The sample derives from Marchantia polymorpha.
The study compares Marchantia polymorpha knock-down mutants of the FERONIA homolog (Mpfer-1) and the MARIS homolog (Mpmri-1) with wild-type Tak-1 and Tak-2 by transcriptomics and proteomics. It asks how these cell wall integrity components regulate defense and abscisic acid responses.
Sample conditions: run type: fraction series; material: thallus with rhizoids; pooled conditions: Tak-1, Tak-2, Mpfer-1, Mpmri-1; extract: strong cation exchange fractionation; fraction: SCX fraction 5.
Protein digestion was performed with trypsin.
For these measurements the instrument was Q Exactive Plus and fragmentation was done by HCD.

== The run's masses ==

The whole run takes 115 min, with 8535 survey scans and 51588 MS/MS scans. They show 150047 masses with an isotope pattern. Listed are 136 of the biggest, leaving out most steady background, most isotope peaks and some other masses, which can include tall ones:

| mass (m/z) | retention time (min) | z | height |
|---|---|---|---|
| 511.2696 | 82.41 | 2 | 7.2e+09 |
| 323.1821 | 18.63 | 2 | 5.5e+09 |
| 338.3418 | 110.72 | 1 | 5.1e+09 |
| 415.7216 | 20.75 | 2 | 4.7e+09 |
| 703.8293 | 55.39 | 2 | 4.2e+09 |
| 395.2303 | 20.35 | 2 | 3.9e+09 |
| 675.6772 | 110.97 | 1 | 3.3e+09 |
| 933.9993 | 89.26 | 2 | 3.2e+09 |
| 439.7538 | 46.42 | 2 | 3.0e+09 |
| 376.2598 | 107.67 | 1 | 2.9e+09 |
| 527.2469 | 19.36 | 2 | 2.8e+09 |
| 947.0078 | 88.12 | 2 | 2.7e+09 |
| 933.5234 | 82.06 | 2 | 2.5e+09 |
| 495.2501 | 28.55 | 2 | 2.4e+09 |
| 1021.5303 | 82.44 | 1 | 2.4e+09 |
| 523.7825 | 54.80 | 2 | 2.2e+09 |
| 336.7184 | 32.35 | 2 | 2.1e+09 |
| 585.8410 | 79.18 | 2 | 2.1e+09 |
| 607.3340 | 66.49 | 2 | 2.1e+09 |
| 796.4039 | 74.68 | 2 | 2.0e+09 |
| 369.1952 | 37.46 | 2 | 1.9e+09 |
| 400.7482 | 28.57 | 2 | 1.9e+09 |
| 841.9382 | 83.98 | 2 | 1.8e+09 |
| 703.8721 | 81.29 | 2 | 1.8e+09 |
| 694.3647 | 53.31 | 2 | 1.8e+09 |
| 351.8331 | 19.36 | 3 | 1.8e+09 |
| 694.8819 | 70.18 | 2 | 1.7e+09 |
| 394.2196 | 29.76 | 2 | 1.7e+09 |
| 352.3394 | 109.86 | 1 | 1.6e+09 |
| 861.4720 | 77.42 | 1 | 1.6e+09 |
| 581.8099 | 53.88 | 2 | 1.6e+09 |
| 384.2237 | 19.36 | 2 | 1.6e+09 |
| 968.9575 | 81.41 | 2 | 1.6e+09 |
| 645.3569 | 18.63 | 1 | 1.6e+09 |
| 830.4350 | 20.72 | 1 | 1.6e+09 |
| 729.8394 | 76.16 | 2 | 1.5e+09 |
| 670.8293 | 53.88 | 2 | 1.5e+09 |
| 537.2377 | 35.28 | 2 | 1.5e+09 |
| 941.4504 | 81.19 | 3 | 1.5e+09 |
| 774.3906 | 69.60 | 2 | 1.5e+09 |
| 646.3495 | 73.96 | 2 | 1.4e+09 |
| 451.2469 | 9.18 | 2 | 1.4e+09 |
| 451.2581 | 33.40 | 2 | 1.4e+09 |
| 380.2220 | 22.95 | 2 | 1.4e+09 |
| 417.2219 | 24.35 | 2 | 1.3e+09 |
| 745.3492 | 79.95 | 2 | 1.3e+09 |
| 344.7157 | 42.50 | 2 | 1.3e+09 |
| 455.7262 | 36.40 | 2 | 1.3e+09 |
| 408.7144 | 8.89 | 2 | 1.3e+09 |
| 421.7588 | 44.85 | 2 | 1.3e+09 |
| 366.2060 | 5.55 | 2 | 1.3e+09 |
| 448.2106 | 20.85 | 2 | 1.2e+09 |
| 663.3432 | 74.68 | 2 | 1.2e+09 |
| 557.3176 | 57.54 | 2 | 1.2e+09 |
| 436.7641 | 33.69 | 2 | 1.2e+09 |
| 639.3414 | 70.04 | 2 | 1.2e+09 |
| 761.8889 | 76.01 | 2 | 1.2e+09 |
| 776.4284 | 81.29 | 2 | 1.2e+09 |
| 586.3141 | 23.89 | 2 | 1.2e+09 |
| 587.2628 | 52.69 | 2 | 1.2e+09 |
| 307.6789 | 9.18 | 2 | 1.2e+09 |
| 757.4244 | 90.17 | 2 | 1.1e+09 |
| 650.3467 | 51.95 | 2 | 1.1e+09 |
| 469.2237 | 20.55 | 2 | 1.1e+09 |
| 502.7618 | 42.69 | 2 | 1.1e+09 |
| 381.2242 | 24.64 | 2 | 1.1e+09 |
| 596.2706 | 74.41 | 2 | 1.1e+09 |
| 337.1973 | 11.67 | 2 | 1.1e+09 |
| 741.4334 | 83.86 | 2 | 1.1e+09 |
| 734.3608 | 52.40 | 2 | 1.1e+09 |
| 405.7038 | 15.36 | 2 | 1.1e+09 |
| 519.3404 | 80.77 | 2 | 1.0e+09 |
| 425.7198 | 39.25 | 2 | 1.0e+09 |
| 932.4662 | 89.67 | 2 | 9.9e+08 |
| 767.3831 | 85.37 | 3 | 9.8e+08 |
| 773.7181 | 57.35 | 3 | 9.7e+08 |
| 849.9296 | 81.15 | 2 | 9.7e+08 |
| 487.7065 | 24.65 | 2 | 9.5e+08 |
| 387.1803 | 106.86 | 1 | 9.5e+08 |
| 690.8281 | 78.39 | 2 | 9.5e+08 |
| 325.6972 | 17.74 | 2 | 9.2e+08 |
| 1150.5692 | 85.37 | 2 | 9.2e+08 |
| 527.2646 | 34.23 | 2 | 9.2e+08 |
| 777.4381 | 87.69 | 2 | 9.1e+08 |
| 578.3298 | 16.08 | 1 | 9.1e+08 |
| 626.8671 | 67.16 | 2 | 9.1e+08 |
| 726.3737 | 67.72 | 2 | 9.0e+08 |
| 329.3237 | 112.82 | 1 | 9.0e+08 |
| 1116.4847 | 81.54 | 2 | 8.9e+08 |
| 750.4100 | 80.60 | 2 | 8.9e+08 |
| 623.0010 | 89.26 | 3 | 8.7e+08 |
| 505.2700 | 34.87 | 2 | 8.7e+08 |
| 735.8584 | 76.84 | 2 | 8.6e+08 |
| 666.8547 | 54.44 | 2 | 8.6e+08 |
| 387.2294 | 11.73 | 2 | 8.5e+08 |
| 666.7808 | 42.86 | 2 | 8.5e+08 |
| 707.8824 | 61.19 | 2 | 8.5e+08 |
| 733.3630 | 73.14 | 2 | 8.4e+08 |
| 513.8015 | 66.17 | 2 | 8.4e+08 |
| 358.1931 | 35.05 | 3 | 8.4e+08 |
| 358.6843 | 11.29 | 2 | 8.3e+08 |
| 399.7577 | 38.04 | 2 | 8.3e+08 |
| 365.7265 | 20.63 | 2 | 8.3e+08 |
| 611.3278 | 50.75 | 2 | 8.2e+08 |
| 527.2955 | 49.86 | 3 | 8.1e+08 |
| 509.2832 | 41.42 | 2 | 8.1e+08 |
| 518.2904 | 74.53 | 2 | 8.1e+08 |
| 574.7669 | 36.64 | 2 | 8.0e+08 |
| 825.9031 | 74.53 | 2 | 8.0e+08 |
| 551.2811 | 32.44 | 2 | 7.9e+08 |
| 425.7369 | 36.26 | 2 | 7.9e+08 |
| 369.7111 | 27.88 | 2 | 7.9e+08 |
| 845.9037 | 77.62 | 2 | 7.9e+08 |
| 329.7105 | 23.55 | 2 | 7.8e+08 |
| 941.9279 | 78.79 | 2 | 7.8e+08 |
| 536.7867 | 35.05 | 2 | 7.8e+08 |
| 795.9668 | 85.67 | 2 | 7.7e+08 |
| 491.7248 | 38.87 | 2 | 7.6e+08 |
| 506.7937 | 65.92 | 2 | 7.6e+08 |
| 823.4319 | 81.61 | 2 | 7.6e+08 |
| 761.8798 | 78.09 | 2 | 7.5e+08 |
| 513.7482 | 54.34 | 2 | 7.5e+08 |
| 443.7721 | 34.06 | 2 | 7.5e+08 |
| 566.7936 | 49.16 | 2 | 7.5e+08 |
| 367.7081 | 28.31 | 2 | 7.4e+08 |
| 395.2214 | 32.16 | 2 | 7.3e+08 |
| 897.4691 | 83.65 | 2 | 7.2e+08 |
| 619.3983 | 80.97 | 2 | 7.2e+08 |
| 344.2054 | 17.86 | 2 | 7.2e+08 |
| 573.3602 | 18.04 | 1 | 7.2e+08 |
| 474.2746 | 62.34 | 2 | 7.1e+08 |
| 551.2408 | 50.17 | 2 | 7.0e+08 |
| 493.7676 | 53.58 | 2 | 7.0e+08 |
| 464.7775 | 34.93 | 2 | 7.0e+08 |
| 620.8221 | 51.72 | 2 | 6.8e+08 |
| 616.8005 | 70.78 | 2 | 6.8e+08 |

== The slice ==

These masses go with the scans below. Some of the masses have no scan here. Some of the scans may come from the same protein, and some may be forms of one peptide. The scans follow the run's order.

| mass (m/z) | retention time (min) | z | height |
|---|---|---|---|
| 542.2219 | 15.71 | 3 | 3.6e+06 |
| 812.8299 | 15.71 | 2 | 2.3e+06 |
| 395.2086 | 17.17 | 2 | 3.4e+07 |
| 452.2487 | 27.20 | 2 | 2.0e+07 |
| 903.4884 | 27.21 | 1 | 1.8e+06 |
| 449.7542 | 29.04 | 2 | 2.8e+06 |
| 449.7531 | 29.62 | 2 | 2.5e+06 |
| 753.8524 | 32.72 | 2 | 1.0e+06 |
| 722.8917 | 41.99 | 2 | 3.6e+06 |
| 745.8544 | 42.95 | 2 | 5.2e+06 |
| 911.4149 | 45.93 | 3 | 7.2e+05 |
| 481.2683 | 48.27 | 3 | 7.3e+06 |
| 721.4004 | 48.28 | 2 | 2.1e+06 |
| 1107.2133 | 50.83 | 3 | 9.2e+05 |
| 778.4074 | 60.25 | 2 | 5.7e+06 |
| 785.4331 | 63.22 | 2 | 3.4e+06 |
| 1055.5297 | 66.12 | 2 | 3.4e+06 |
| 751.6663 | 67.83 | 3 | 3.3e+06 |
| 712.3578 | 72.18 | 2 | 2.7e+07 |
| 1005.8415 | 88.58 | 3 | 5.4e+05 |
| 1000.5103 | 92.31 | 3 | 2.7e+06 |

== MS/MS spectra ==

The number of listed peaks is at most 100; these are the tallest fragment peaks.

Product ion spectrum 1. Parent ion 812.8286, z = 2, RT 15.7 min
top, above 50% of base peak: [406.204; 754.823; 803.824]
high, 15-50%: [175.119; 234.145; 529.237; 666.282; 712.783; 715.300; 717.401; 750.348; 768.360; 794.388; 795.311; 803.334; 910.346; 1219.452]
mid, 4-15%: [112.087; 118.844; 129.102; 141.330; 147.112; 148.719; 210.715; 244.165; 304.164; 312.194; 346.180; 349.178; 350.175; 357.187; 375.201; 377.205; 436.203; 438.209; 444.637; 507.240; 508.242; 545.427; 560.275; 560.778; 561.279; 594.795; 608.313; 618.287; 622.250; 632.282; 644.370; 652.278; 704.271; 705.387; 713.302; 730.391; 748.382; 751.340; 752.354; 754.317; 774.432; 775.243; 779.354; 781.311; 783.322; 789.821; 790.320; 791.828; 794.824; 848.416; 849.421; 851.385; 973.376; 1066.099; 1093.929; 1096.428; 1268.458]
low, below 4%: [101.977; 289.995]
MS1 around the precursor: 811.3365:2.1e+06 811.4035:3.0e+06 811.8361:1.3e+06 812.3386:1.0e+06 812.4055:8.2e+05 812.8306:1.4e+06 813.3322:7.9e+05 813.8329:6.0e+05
Plausible peptides: {"AERGDADEEMDGSSR": "99%"}
Annotated peaks: 112.087 [imm(R-NH3)] | 175.119 [y1] | 349.178 [y3] | 357.187 [b3] | 406.204 [y4] | 529.237 [b5] | 652.278 [y6] | 704.271 [y13-NH3 2+] | 712.783 [y13 2+] | 715.300 [b7] | 781.311 [y7] | 803.824 [p-H2O 2+] | 910.346 [y8] | 973.376 [b9] | 1096.428 [y10] | 1219.452 [b11] | 1268.458 [y12]

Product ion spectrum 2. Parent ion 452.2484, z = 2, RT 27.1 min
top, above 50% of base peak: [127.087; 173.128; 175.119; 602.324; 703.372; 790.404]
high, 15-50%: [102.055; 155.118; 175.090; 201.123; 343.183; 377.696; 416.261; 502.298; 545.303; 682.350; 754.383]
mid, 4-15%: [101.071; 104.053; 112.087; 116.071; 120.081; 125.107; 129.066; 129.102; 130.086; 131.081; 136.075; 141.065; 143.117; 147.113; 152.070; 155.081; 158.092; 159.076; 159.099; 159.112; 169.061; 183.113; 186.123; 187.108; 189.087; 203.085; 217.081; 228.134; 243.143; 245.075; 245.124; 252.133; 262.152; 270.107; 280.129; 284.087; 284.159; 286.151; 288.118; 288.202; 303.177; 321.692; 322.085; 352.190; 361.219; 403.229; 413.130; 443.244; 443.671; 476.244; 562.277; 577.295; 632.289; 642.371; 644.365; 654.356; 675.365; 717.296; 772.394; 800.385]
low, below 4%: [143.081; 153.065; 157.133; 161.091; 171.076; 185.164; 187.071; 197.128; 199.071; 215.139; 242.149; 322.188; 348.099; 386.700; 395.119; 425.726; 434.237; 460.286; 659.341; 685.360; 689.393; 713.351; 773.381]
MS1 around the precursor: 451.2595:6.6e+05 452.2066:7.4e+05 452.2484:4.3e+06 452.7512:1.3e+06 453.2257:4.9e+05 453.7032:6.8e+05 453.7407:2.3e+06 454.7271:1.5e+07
Plausible peptides: {"LSTGEIQR": "99%"}
Annotated peaks: 101.071 [imm(Q)] | 102.055 [imm(E)] | 112.087 [imm(R-NH3)] | 131.081 [TG-CO internal] | 141.065 [TG-H2O internal] | 158.092 [y1-NH3] | 159.076 [TG internal] | 161.091 [ST-CO internal] | 169.061 [GE-H2O internal] | 171.076 [ST-H2O internal] | 173.128 [a2] | 175.119 [y1] | 183.113 [b2-H2O] | 187.071 [GE internal] | 189.087 [ST internal] | 201.123 [b2] | 242.149 [IQ internal] | 270.107 [TGE-H2O internal] | 284.159 [b3-H2O] | 286.151 [y2-NH3] | 288.118 [TGE internal] | 303.177 [y2] | 343.183 [y6-H2O 2+] | 352.190 [y6 2+] | 386.700 [y7-H2O 2+] | 416.261 [y3] | 443.244 [p-H2O 2+] | 545.303 [y4] | 602.324 [y5] | 685.360 [y6-H2O] | 703.372 [y6] | 772.394 [y7-H2O] | 773.381 [y7-NH3] | 790.404 [y7]

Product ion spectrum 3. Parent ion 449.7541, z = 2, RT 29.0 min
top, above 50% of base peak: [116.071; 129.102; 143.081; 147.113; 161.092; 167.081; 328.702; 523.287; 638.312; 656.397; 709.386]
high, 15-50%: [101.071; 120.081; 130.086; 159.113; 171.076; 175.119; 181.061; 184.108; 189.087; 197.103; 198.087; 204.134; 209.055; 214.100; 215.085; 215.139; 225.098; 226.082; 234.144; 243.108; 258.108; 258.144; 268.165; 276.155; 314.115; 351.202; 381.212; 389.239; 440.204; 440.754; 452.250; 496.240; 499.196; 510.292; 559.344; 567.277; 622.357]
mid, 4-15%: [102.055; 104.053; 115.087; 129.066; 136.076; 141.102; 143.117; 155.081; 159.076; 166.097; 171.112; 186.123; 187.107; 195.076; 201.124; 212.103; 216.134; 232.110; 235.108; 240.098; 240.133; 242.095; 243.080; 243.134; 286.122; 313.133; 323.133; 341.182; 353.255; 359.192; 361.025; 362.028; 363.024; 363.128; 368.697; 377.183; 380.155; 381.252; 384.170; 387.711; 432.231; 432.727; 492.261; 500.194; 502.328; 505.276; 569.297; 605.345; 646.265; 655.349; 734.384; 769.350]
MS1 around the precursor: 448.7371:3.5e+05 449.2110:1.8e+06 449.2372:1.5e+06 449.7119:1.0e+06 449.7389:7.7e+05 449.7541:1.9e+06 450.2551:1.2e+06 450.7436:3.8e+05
Plausible peptides: {"QNPGLLEK": "99%"}
Annotated peaks: 101.071 [a1] | 102.055 [imm(E)] | 129.102 [y1-H2O] | 130.086 [y1-NH3] | 147.113 [y1] | 225.098 [b2-H2O] | 226.082 [b2-NH3] | 243.108 [b2] | 258.144 [y2-H2O] | 268.165 [PGL internal] | 276.155 [y2] | 323.133 [b3-NH3] | 328.702 [y6 2+] | 380.155 [b4-NH3] | 381.252 [PGLL internal] | 389.239 [y3] | 492.261 [b5-H2O] | 502.328 [y4] | 510.292 [PGLLE internal] | 559.344 [y5] | 605.345 [b6-H2O] | 656.397 [y6] | 734.384 [b7-H2O]
Likely co-fragmented peptide: QMAADFSK, charge 2, m/z 449.21; its peaks: 234.144 [y2] | 381.212 [y3] | 496.240 [y4] | 567.277 [y5] | 638.312 [y6] | 769.350 [y7]

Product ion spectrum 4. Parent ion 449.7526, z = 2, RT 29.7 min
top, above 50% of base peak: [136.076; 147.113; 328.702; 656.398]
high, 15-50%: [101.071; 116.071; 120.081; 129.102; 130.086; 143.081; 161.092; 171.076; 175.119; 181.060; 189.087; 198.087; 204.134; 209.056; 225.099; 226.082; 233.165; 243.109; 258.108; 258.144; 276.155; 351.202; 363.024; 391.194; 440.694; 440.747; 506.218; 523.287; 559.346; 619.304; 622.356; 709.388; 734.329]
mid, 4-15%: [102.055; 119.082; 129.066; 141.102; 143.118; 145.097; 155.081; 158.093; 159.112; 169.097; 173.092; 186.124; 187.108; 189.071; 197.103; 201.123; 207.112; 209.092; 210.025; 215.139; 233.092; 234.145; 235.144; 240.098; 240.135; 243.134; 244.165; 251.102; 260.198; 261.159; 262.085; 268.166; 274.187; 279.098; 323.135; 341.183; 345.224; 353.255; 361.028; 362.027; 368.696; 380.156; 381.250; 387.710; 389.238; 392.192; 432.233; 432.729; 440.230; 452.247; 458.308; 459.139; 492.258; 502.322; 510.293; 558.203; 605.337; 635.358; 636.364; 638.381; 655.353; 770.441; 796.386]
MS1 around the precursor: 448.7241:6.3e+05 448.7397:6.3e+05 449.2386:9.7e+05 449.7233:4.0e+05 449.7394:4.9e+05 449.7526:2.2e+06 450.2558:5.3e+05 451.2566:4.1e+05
Same precursor as scan 3. The peaks in common include that scan's b2, y1, y2, y3, y4, y5, y6 and y6 2+.
Plausible peptides: {"QNPGLLEK": "99%"}
Annotated peaks: 101.071 [a1] | 102.055 [imm(E)] | 129.102 [y1-H2O] | 130.086 [y1-NH3] | 147.113 [y1] | 225.099 [b2-H2O] | 226.082 [b2-NH3] | 243.109 [b2] | 258.144 [y2-H2O] | 268.166 [PGL internal] | 276.155 [y2] | 323.135 [b3-NH3] | 328.702 [y6 2+] | 380.156 [b4-NH3] | 381.250 [PGLL internal] | 389.238 [y3] | 440.747 [p-H2O 2+] | 492.258 [b5-H2O] | 502.322 [y4] | 510.293 [PGLLE internal] | 559.346 [y5] | 605.337 [b6-H2O] | 638.381 [y6-H2O] | 656.398 [y6] | 770.441 [y7]

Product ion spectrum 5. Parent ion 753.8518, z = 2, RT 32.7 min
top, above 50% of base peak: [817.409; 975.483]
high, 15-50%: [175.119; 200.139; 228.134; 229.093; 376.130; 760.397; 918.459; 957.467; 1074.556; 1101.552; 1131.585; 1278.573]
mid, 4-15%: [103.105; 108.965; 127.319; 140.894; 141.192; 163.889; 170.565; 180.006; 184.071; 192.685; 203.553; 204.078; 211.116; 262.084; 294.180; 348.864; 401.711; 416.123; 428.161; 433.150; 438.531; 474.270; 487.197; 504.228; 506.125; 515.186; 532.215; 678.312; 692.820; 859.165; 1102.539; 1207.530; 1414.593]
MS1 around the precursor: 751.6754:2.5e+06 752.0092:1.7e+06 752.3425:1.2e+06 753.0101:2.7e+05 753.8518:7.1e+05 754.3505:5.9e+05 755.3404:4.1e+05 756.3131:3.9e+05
Plausible peptides: {"NNM(+15.99)GVGTGGGATAIDR": "99%"}
Annotated peaks: 175.119 [y1] | 229.093 [b2] | 262.084 [NM(+15.99) internal] | 376.130 [b3] | 416.123 [b4-NH3] | 433.150 [b4] | 474.270 [y4] | 515.186 [b5-NH3] | 532.215 [b5] | 760.397 [y8] | 817.409 [y9] | 918.459 [y10] | 957.467 [y11-H2O] | 975.483 [y11] | 1074.556 [y12] | 1131.585 [y13]

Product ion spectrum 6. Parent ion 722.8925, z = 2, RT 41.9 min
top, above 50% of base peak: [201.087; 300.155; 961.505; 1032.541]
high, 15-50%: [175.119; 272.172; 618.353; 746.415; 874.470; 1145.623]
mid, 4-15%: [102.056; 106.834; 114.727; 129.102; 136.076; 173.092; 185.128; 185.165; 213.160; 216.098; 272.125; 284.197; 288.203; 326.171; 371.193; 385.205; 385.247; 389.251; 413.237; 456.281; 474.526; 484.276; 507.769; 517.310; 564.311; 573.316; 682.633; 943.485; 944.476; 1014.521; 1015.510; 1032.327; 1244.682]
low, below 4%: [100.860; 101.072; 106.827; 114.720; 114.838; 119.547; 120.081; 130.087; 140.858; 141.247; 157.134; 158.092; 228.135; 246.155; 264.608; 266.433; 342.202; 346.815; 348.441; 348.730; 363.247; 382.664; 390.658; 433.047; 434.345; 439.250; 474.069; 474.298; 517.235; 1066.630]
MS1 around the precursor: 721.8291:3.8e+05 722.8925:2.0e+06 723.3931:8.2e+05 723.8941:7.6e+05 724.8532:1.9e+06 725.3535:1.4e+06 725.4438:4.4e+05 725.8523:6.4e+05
Plausible peptides: {"AEVLASQQTQTIR": "99%"}
Annotated peaks: 101.072 [imm(Q)] | 102.056 [imm(E)] | 157.134 [LA-CO internal] | 158.092 [y1-NH3] | 173.092 [a2] | 175.119 [y1] | 185.128 [LA internal] | 185.165 [VL-CO internal] | 201.087 [b2] | 213.160 [VL internal] | 216.098 [SQ internal] | 284.197 [VLA internal] | 288.203 [y2] | 300.155 [b3] | 342.202 [EVL internal] | 385.247 [a4] | 389.251 [y3] | 413.237 [b4] | 456.281 [a5] | 484.276 [b5] | 507.769 [y9-H2O 2+] | 517.310 [y4] | 564.311 [y10-H2O 2+] | 573.316 [y10 2+] | 618.353 [y5] | 746.415 [y6] | 874.470 [y7] | 943.485 [y8-H2O] | 944.476 [y8-NH3] | 961.505 [y8] | 1015.510 [y9-NH3] | 1032.541 [y9] | 1145.623 [y10] | 1244.682 [y11]

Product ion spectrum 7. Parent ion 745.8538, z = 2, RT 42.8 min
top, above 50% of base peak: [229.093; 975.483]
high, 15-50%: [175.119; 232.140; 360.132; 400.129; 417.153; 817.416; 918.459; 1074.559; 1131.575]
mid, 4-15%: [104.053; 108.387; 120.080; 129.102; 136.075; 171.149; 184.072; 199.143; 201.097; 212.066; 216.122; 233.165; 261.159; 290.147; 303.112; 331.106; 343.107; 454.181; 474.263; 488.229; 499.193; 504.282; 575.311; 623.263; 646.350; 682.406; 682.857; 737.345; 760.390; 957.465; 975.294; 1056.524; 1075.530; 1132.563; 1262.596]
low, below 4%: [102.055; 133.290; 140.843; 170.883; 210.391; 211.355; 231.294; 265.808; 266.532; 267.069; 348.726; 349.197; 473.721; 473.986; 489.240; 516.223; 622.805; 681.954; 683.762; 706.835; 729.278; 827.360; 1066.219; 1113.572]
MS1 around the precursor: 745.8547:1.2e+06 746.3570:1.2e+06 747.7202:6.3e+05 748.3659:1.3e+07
Against scan 5, the neutral mass is about 16.00 Da lighter. The peaks in common include that scan's y1, y4, y8, y9, y10, y11, y12 and y13. Moved by the same mass: scan 5's b3 to 360.132, b4 to 417.153, b5 to 516.223.
Plausible peptides: {"NNMGVGTGGGATAIDR": "99%"}
Annotated peaks: 104.053 [imm(M)] | 175.119 [y1] | 201.097 [a2] | 212.066 [b2-NH3] | 229.093 [b2] | 290.147 [y2] | 303.112 [NMG internal] | 343.107 [b3-NH3] | 360.132 [b3] | 400.129 [b4-NH3] | 417.153 [b4] | 474.263 [y4] | 488.229 [a5] | 499.193 [b5-NH3] | 516.223 [b5] | 575.311 [y5] | 622.805 [y14-H2O 2+] | 646.350 [y6] | 737.345 [p-NH3 2+] | 760.390 [y8] | 817.416 [y9] | 918.459 [y10] | 957.465 [y11-H2O] | 975.483 [y11] | 1056.524 [y12-H2O] | 1074.559 [y12] | 1113.572 [y13-H2O] | 1131.575 [y13] | 1262.596 [y14]

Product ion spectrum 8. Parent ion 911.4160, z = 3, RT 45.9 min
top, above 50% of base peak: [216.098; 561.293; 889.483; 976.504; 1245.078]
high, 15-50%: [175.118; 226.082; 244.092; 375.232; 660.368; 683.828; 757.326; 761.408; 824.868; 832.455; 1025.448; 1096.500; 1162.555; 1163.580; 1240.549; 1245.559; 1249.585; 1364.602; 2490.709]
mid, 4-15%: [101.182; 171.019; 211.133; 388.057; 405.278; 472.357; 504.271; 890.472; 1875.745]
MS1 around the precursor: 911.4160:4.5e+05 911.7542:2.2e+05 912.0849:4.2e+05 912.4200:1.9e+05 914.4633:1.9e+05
Plausible peptides: {"NEPANRDVEAGSQDSGESGATVGESLR": "99%"}
Annotated peaks: 175.118 [y1] | 216.098 [a2] | 226.082 [b2-H2O] | 244.092 [b2] | 375.232 [y3] | 504.271 [y4] | 561.293 [y5] | 660.368 [y6] | 761.408 [y7] | 832.455 [y8] | 889.483 [y9] | 976.504 [y10] | 1025.448 [b9] | 1096.500 [b10] | 1162.555 [y12] | 1240.549 [b12] | 1245.078 [y25 2+] | 1249.585 [y13] | 1364.602 [y14]

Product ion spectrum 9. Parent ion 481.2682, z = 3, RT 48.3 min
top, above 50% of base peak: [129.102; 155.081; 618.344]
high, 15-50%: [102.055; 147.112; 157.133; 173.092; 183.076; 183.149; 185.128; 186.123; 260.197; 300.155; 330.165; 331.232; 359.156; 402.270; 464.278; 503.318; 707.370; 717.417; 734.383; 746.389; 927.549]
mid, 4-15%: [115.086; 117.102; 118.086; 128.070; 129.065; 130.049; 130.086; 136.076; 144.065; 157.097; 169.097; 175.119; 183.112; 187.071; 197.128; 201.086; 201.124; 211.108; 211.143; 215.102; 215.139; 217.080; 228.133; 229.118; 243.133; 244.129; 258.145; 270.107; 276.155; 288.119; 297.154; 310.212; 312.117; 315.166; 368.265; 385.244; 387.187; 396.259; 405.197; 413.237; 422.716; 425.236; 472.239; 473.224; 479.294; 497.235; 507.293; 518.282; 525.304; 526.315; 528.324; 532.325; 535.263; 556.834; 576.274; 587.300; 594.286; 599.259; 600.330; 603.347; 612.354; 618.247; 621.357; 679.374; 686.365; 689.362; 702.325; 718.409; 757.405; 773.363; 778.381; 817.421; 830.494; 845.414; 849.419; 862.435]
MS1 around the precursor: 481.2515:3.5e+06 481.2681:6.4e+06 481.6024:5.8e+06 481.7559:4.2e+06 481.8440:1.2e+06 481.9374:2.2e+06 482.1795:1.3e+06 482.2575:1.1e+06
Plausible peptides: {"EAEGKPLVDTAALK": "99%"}
Annotated peaks: 102.055 [a1] | 129.102 [y1-H2O] | 130.086 [y1-NH3] | 147.112 [y1] | 173.092 [a2] | 183.076 [b2-H2O] | 201.086 [b2] | 244.129 [TAA internal] | 260.197 [y2] | 270.107 [DTA-H2O internal] | 288.119 [DTA internal] | 297.154 [EGK-H2O internal] | 310.212 [PLV internal] | 312.117 [b3-H2O] | 315.166 [EGK internal] | 331.232 [y3] | 359.156 [DTAA internal] | 385.244 [y4-NH3] | 387.187 [VDTA internal] | 396.259 [GKPL internal] | 402.270 [y4] | 425.236 [PLVD internal] | 464.278 [y9 2+] | 497.235 [b5-H2O] | 503.318 [y5] | 528.324 [y10 2+] | 556.834 [y11 2+] | 594.286 [b6-H2O] | 600.330 [y6-H2O] | 612.354 [y12-H2O 2+] | 618.344 [y6] | 621.357 [y12 2+] | 707.370 [b7-H2O] | 717.417 [y7] | 830.494 [y8] | 927.549 [y9]

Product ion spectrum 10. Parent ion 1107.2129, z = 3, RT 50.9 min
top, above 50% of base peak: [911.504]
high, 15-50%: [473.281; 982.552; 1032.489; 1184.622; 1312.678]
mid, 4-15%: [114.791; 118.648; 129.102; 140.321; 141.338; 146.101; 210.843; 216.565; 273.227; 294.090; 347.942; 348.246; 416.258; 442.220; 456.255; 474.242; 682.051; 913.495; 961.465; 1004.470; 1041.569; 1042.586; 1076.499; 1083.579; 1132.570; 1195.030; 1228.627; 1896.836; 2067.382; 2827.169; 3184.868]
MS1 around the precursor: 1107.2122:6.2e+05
Plausible peptides: {"TKATDAGNTTAPVSGESTSTQGATTAPAGQAAAAVR selected as M+2": "90%"}
Annotated peaks: 416.258 [y4] | 456.255 [y10 2+] | 911.504 [y10] | 961.465 [b10] | 982.552 [y11] | 1032.489 [b11] | 1083.579 [y12] | 1184.622 [y13] | 1195.030 [b26-H2O 2+] | 1228.627 [b13] | 1312.678 [y15]

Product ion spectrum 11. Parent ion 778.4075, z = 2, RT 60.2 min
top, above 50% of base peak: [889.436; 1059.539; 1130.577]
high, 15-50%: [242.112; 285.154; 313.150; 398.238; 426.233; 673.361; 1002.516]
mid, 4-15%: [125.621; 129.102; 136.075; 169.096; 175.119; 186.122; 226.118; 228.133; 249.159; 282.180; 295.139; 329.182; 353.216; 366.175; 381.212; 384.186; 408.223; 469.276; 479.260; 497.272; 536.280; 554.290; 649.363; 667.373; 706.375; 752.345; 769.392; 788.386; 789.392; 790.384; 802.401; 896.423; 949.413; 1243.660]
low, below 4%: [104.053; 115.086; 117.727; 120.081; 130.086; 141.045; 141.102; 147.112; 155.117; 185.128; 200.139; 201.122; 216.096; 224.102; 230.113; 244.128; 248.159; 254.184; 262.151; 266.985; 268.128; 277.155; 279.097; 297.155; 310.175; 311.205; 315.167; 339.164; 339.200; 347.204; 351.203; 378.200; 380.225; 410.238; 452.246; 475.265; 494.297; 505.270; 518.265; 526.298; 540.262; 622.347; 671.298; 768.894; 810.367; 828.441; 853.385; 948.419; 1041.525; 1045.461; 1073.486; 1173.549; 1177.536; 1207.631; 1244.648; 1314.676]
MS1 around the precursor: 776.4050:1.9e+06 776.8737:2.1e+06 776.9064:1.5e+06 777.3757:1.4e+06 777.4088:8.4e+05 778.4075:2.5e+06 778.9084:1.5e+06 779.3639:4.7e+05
Plausible peptides: {"SGPAIAGLSEPASATAR": "99%"}
Annotated peaks: 141.102 [PA-CO internal] | 169.096 [PA internal] | 175.119 [y1] | 185.128 [AI internal] | 201.122 [LS internal] | 224.102 [b3-H2O] | 226.118 [GPA internal] | 230.113 [ASA internal] | 242.112 [b3] | 244.128 [ATA internal] | 282.180 [PAI internal] | 285.154 [a4] | 295.139 [b4-H2O] | 313.150 [b4] | 329.182 [AGLS internal] | 339.200 [GPAI internal] | 347.204 [y3] | 353.216 [PAIA internal] | 398.238 [a5] | 408.223 [b5-H2O] | 410.238 [PAIAG internal] | 426.233 [b5] | 469.276 [a6] | 479.260 [b6-H2O] | 497.272 [b6] | 505.270 [y5] | 526.298 [a7] | 536.280 [b7-H2O] | 554.290 [b7] | 649.363 [b8-H2O] | 667.373 [b8] | 673.361 [y7] | 706.375 [y15 2+] | 769.392 [p-H2O 2+] | 802.401 [y8] | 889.436 [y9] | 1002.516 [y10] | 1041.525 [y11-H2O] | 1059.539 [y11] | 1130.577 [y12] | 1243.660 [y13]

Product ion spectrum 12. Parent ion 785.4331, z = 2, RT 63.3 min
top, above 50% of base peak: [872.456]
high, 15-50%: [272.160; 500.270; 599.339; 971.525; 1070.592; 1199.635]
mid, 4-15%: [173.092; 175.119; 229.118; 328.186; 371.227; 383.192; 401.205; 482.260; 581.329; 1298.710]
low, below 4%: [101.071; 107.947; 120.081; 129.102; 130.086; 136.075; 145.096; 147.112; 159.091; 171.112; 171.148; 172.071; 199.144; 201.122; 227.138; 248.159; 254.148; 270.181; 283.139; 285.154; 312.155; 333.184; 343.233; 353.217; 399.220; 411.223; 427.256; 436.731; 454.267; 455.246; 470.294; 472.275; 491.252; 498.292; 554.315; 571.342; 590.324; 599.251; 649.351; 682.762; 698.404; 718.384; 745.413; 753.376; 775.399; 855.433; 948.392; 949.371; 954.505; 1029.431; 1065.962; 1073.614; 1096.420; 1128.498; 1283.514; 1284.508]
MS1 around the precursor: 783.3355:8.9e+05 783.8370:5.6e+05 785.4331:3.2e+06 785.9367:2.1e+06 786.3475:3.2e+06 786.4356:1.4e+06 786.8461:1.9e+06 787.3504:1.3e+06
Plausible peptides: {"TAVVEVVPGQVGTTGR": "99%"}
Annotated peaks: 101.071 [imm(Q)] | 145.096 [a2] | 171.112 [AV internal] | 171.148 [VV-CO internal] | 173.092 [b2] | 175.119 [y1] | 199.144 [VV internal] | 201.122 [VE-CO internal] | 229.118 [VE internal] | 254.148 [b3-H2O] | 270.181 [AVV internal] | 272.160 [b3] | 283.139 [PGQ internal] | 285.154 [GQV internal] | 328.186 [VVE internal] | 333.184 [y3] | 343.233 [a4] | 353.217 [b4-H2O] | 371.227 [b4] | 399.220 [AVVE internal] | 427.256 [VVEV internal] | 436.731 [y9 2+] | 472.275 [a5] | 482.260 [b5-H2O] | 491.252 [y5] | 500.270 [b5] | 571.342 [a6] | 581.329 [b6-H2O] | 590.324 [y6] | 599.339 [b6] | 698.404 [b7] | 718.384 [y7] | 775.399 [y8] | 855.433 [y9-NH3] | 872.456 [y9] | 954.505 [y10-NH3] | 971.525 [y10] | 1070.592 [y11] | 1199.635 [y12] | 1298.710 [y13]

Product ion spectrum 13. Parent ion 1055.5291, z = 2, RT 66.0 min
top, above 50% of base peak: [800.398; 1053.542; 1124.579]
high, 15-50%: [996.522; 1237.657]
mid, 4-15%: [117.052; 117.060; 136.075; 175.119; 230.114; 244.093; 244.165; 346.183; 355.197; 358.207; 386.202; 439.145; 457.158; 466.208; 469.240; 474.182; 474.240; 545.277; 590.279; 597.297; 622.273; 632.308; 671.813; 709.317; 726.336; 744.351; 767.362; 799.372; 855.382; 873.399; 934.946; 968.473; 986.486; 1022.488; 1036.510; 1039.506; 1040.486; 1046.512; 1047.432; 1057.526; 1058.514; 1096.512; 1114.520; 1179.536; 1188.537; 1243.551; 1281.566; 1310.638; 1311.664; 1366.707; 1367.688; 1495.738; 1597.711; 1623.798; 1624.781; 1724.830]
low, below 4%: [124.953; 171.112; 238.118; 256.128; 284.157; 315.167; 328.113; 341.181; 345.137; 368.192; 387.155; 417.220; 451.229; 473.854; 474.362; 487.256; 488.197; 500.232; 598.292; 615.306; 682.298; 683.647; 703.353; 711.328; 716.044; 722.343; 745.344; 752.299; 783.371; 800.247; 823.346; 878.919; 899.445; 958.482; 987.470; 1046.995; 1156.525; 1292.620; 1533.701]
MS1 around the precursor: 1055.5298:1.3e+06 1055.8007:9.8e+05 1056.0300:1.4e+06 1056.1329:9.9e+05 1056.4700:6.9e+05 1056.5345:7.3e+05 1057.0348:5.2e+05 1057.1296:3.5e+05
Plausible peptides: {"SGLGATQEELAGPVPASAGAGNR": "99%"}
Annotated peaks: 171.112 [GL internal] | 175.119 [y1] | 230.114 [TQ internal] | 238.118 [PAS-H2O internal] | 256.128 [PAS internal] | 315.167 [b4] | 346.183 [y3] | 355.197 [VPAS internal] | 358.207 [a5] | 368.192 [b5-H2O] | 386.202 [b5] | 417.220 [y4] | 469.240 [b6-H2O] | 474.240 [y5] | 487.256 [b6] | 488.197 [TQEE internal] | 500.232 [QEEL internal] | 545.277 [y6] | 597.297 [b7-H2O] | 598.292 [b7-NH3] | 615.306 [b7] | 632.308 [y7] | 703.353 [y8] | 726.336 [b8-H2O] | 744.351 [b8] | 783.371 [y9-NH3] | 800.398 [y9] | 855.382 [b9-H2O] | 873.399 [b9] | 958.482 [a10] | 968.473 [b10-H2O] | 986.486 [b10] | 996.522 [y11] | 1036.510 [y12-NH3] | 1039.506 [b11-H2O] | 1040.486 [b11-NH3] | 1046.512 [p-H2O 2+] | 1053.542 [y12] | 1057.526 [b11] | 1096.512 [b12-H2O] | 1114.520 [b12] | 1124.579 [y13] | 1237.657 [y14] | 1310.638 [b14] | 1366.707 [y15] | 1495.738 [y16] | 1623.798 [y17] | 1724.830 [y18]

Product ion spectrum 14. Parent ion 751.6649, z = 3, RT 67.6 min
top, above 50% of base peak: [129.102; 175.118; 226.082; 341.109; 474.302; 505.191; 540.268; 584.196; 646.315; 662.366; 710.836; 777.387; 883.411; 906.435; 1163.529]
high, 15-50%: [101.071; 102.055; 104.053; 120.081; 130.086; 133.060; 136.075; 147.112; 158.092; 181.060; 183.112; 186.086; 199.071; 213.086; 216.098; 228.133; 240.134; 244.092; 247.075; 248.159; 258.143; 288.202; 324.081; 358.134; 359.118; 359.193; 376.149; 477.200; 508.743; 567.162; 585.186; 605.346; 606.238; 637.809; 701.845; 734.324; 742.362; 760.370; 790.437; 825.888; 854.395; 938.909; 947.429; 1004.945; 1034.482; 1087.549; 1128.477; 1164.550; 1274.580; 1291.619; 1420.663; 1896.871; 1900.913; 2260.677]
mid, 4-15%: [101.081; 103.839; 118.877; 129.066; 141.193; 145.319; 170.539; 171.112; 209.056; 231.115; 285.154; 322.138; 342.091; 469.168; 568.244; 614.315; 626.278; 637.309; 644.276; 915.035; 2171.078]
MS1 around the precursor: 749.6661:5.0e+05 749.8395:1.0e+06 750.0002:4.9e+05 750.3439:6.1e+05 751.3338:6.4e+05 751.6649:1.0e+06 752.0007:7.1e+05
Plausible peptides: {"ENDQDMVEKEQEDGMSVIR selected as M+1": "99%"}
Annotated peaks: 101.071 [imm(Q)] | 102.055 [a1] | 104.053 [imm(M)] | 158.092 [y1-NH3] | 175.118 [y1] | 216.098 [a2] | 226.082 [b2-H2O] | 231.115 [MV internal] | 240.134 [EK-H2O internal] | 244.092 [b2] | 247.075 [DM internal] | 258.143 [EK internal] | 288.202 [y2] | 341.109 [b3-H2O] | 342.091 [b3-NH3] | 358.134 [NDQ internal] | 359.118 [b3] | 469.168 [b4-H2O] | 474.302 [y4] | 508.743 [y9-H2O 2+] | 584.196 [b5-H2O] | 605.346 [y5] | 637.309 [y11-H2O 2+] | 637.809 [y11-NH3 2+] | 646.315 [y11 2+] | 662.366 [y6] | 710.836 [y12 2+] | 760.370 [y13 2+] | 777.387 [y7] | 825.888 [y14 2+] | 883.411 [y15 2+] | 906.435 [y8] | 938.909 [y16-NH3 2+] | 947.429 [y16 2+] | 1004.945 [y17 2+] | 1034.482 [y9] | 1163.529 [y10] | 1274.580 [y11-NH3] | 1291.619 [y11] | 1420.663 [y12]

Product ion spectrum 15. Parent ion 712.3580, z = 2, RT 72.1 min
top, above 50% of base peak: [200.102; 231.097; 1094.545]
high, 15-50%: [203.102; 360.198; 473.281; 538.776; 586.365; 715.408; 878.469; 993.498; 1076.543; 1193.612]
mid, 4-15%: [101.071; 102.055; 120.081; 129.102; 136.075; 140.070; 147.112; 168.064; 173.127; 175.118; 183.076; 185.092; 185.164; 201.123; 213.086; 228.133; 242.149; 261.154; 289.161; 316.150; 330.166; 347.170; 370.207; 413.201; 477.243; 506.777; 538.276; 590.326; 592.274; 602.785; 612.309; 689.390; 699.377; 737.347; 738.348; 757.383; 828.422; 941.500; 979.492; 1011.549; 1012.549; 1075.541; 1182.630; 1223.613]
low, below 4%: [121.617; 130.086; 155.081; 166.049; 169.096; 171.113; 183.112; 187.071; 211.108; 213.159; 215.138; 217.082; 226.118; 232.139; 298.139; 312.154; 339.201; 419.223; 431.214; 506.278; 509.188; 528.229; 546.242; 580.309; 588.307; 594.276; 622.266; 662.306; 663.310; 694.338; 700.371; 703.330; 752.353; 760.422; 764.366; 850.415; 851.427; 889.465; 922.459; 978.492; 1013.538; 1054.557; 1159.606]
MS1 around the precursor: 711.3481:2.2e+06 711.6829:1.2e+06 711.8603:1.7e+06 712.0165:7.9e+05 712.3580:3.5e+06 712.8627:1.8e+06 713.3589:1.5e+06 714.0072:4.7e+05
Plausible peptides: {"TEVTDYELIAGGR": "99%"}
Annotated peaks: 102.055 [imm(E)] | 136.075 [imm(Y)] | 173.127 [VT-CO internal] | 175.118 [y1] | 183.112 [VT-H2O internal] | 201.123 [VT internal] | 203.102 [a2] | 213.086 [b2-H2O] | 217.082 [TD internal] | 231.097 [b2] | 232.139 [y2] | 242.149 [IAG internal] | 289.161 [y3] | 298.139 [VTD-H2O internal] | 312.154 [b3-H2O] | 316.150 [VTD internal] | 330.166 [b3] | 360.198 [y4] | 413.201 [b4-H2O] | 431.214 [b4] | 473.281 [y5] | 509.188 [TDYE internal] | 528.229 [b5-H2O] | 538.776 [y10-H2O 2+] | 546.242 [b5] | 586.365 [y6] | 588.307 [y11-H2O 2+] | 715.408 [y7] | 878.469 [y8] | 993.498 [y9] | 1076.543 [y10-H2O] | 1094.545 [y10] | 1193.612 [y11]
Likely co-fragmented peptide: AQFPGAISM(+15.99)EIGGK, charge 2, m/z 711.36; its peaks: 147.112 [y1] | 200.102 [b2] | 261.154 [y3] | 347.170 [b3] | 737.347 [y7] | 978.492 [y10] | 1075.541 [y11]

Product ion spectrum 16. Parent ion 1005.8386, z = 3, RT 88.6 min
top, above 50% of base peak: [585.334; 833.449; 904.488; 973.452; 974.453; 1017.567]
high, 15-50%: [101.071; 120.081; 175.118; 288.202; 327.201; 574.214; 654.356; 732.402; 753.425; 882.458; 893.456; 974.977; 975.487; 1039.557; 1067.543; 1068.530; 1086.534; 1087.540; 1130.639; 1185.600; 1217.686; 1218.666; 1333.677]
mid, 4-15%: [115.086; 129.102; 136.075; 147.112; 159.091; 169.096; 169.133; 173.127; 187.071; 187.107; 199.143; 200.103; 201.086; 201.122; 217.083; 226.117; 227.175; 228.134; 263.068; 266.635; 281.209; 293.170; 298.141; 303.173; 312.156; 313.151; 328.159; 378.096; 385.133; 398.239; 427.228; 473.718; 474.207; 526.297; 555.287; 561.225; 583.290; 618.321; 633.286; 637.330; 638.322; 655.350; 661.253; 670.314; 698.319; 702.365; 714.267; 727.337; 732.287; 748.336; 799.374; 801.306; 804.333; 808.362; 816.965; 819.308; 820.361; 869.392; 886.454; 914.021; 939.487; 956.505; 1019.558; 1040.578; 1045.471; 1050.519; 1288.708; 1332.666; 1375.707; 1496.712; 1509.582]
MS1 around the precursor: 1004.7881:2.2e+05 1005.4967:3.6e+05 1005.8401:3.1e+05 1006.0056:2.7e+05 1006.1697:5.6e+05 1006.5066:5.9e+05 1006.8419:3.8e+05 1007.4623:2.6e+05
Plausible peptides: {"VVQAQQVEGQPVDM(+15.99)DSASIIATFPAELR": "99%"}
Annotated peaks: 101.071 [imm(Q)] | 120.081 [imm(F)] | 169.096 [PA internal] | 173.127 [SI-CO internal] | 175.118 [y1] | 187.071 [EG internal] | 199.143 [b2] | 200.103 [QA internal] | 201.086 [AE internal] | 201.122 [SI internal] | 226.117 [QP internal] | 227.175 [II internal] | 228.134 [VQ internal] | 263.068 [DM(+15.99) internal] | 288.202 [y2] | 293.170 [y5 2+] | 298.141 [PAE internal] | 312.156 [PVD internal] | 327.201 [b3] | 328.159 [QAQ internal] | 378.096 [DM(+15.99)D internal] | 398.239 [b4] | 427.228 [VQAQ internal] | 526.297 [b5] | 574.214 [PVDM(+15.99)D internal] | 585.334 [y5] | 637.330 [b6-NH3] | 654.356 [b6] | 732.402 [y6] | 753.425 [b7] | 833.449 [y7] | 882.458 [b8] | 904.488 [y8] | 939.487 [b9] | 974.977 [y18 2+] | 1017.567 [y9] | 1050.519 [b10-NH3] | 1067.543 [b10] | 1217.686 [y11] | 1288.708 [y12]
Likely co-fragmented peptide: VSVDNYFVLPEDLSEQR, charge 2, m/z 1005.50; its peaks: 187.107 [b2] | 973.452 [y8] | 1086.534 [y9] | 1185.600 [y10] | 1332.666 [y11]

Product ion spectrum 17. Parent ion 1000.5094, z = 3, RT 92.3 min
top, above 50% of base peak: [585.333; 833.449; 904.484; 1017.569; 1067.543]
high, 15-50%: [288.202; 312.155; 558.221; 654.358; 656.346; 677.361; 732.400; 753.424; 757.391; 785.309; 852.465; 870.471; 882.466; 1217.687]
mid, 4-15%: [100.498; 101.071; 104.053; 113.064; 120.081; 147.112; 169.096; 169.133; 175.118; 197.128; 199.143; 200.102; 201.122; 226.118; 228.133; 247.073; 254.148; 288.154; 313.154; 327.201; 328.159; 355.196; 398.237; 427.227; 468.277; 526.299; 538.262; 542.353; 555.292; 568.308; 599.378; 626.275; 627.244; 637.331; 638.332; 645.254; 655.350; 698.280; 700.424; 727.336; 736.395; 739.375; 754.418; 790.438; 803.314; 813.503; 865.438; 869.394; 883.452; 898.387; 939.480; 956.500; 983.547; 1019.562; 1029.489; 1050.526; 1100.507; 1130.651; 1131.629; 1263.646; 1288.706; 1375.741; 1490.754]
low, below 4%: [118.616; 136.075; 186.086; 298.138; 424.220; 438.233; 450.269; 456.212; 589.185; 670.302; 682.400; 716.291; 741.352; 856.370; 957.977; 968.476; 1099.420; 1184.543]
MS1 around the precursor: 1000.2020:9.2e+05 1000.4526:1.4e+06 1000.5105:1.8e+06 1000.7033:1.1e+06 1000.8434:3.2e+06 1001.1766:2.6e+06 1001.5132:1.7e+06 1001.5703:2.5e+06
Against scan 16, the neutral mass is about 15.99 Da lighter. The peaks in common include scan 16's y1, y2, y5, y6, y7, y8, y9 and y11.
Plausible peptides: {"VVQAQQVEGQPVDMDSASIIATFPAELR": "99%"}
Annotated peaks: 101.071 [imm(Q)] | 104.053 [imm(M)] | 120.081 [imm(F)] | 169.096 [PA internal] | 169.133 [PV-CO internal] | 175.118 [y1] | 186.086 [GQ internal] | 197.128 [PV internal] | 199.143 [b2] | 200.102 [QA internal] | 201.122 [SI internal] | 226.118 [QP internal] | 228.133 [VQ internal] | 247.073 [DM internal] | 288.202 [y2] | 298.138 [PAE internal] | 312.155 [PVD internal] | 327.201 [b3] | 328.159 [QAQ internal] | 398.237 [b4] | 427.227 [VQAQ internal] | 526.299 [b5] | 558.221 [PVDMD internal] | 568.308 [y5-NH3] | 585.333 [y5] | 637.331 [b6-NH3] | 645.254 [PVDMDS internal] | 654.358 [b6] | 732.400 [y6] | 736.395 [b7-NH3] | 753.424 [b7] | 833.449 [y7] | 865.438 [b8-NH3] | 882.466 [b8] | 904.484 [y8] | 939.480 [b9] | 957.977 [y18-H2O 2+] | 1017.569 [y9] | 1050.526 [b10-NH3] | 1067.543 [b10] | 1130.651 [y10] | 1217.687 [y11] | 1375.741 [y13]

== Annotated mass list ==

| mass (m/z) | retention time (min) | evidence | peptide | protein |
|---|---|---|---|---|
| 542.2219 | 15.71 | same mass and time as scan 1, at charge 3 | AERGDADEEMDGSSR | HECT-type E3 ubiquitin transferase (A0AAF6BCC7) |
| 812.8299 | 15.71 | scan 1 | AERGDADEEMDGSSR | HECT-type E3 ubiquitin transferase (A0AAF6BCC7) |
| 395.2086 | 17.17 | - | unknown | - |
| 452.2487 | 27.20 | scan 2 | LSTGEIQR | HECT-type E3 ubiquitin transferase (A0AAF6BCC7) |
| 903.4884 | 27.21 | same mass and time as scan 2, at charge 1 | LSTGEIQR | HECT-type E3 ubiquitin transferase (A0AAF6BCC7) |
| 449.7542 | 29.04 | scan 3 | QNPGLLEK | HECT-type E3 ubiquitin transferase (A0AAF6BCC7) |
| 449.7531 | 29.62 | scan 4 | QNPGLLEK | HECT-type E3 ubiquitin transferase (A0AAF6BCC7) |
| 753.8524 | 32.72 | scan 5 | NNM(+15.99)GVGTGGGATAIDR | HECT-type E3 ubiquitin transferase (A0AAF6BCC7) |
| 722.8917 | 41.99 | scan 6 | AEVLASQQTQTIR | HECT-type E3 ubiquitin transferase (A0AAF6BCC7) |
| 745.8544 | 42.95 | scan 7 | NNMGVGTGGGATAIDR | HECT-type E3 ubiquitin transferase (A0AAF6BCC7) |
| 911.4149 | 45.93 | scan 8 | NEPANRDVEAGSQDSGESGATVGESLR | HECT-type E3 ubiquitin transferase (A0AAF6BCC7) |
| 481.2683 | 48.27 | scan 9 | EAEGKPLVDTAALK | HECT-type E3 ubiquitin transferase (A0AAF6BCC7) |
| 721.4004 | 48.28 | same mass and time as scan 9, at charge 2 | EAEGKPLVDTAALK | HECT-type E3 ubiquitin transferase (A0AAF6BCC7) |
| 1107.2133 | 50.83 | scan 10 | TKATDAGNTTAPVSGESTSTQGATTAPAGQAAAAVR selected as M+2 | HECT-type E3 ubiquitin transferase (A0AAF6BCC7) |
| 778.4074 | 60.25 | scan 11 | SGPAIAGLSEPASATAR | HECT-type E3 ubiquitin transferase (A0AAF6BCC7) |
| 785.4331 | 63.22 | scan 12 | TAVVEVVPGQVGTTGR | HECT-type E3 ubiquitin transferase (A0AAF6BCC7) |
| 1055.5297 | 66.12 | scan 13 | SGLGATQEELAGPVPASAGAGNR | HECT-type E3 ubiquitin transferase (A0AAF6BCC7) |
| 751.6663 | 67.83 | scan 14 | ENDQDMVEKEQEDGMSVIR selected as M+1 | HECT-type E3 ubiquitin transferase (A0AAF6BCC7) |
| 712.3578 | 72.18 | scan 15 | TEVTDYELIAGGR | HECT-type E3 ubiquitin transferase (A0AAF6BCC7) |
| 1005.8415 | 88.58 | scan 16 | VVQAQQVEGQPVDM(+15.99)DSASIIATFPAELR | HECT-type E3 ubiquitin transferase (A0AAF6BCC7) |
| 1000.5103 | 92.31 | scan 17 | VVQAQQVEGQPVDMDSASIIATFPAELR | HECT-type E3 ubiquitin transferase (A0AAF6BCC7) |

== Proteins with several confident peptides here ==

- Scans 1, 2, 3, 4, 5, 6, 7, 8, 9, 10, 11, 12, 13, 14, 15, 16 and 17: 14 peptides of HECT-type E3 ubiquitin transferase (Mp_4g21620, A0AAF6BCC7). These scans cover residues 2644-2670, 2694-2732, 2746-2768, 2800-2812, 2849-2876, 2926-2941, 2968-2981, 3185-3220, 3377-3395, 3469-3485, 3539-3546 and 3753-3765 of its 3945 residues.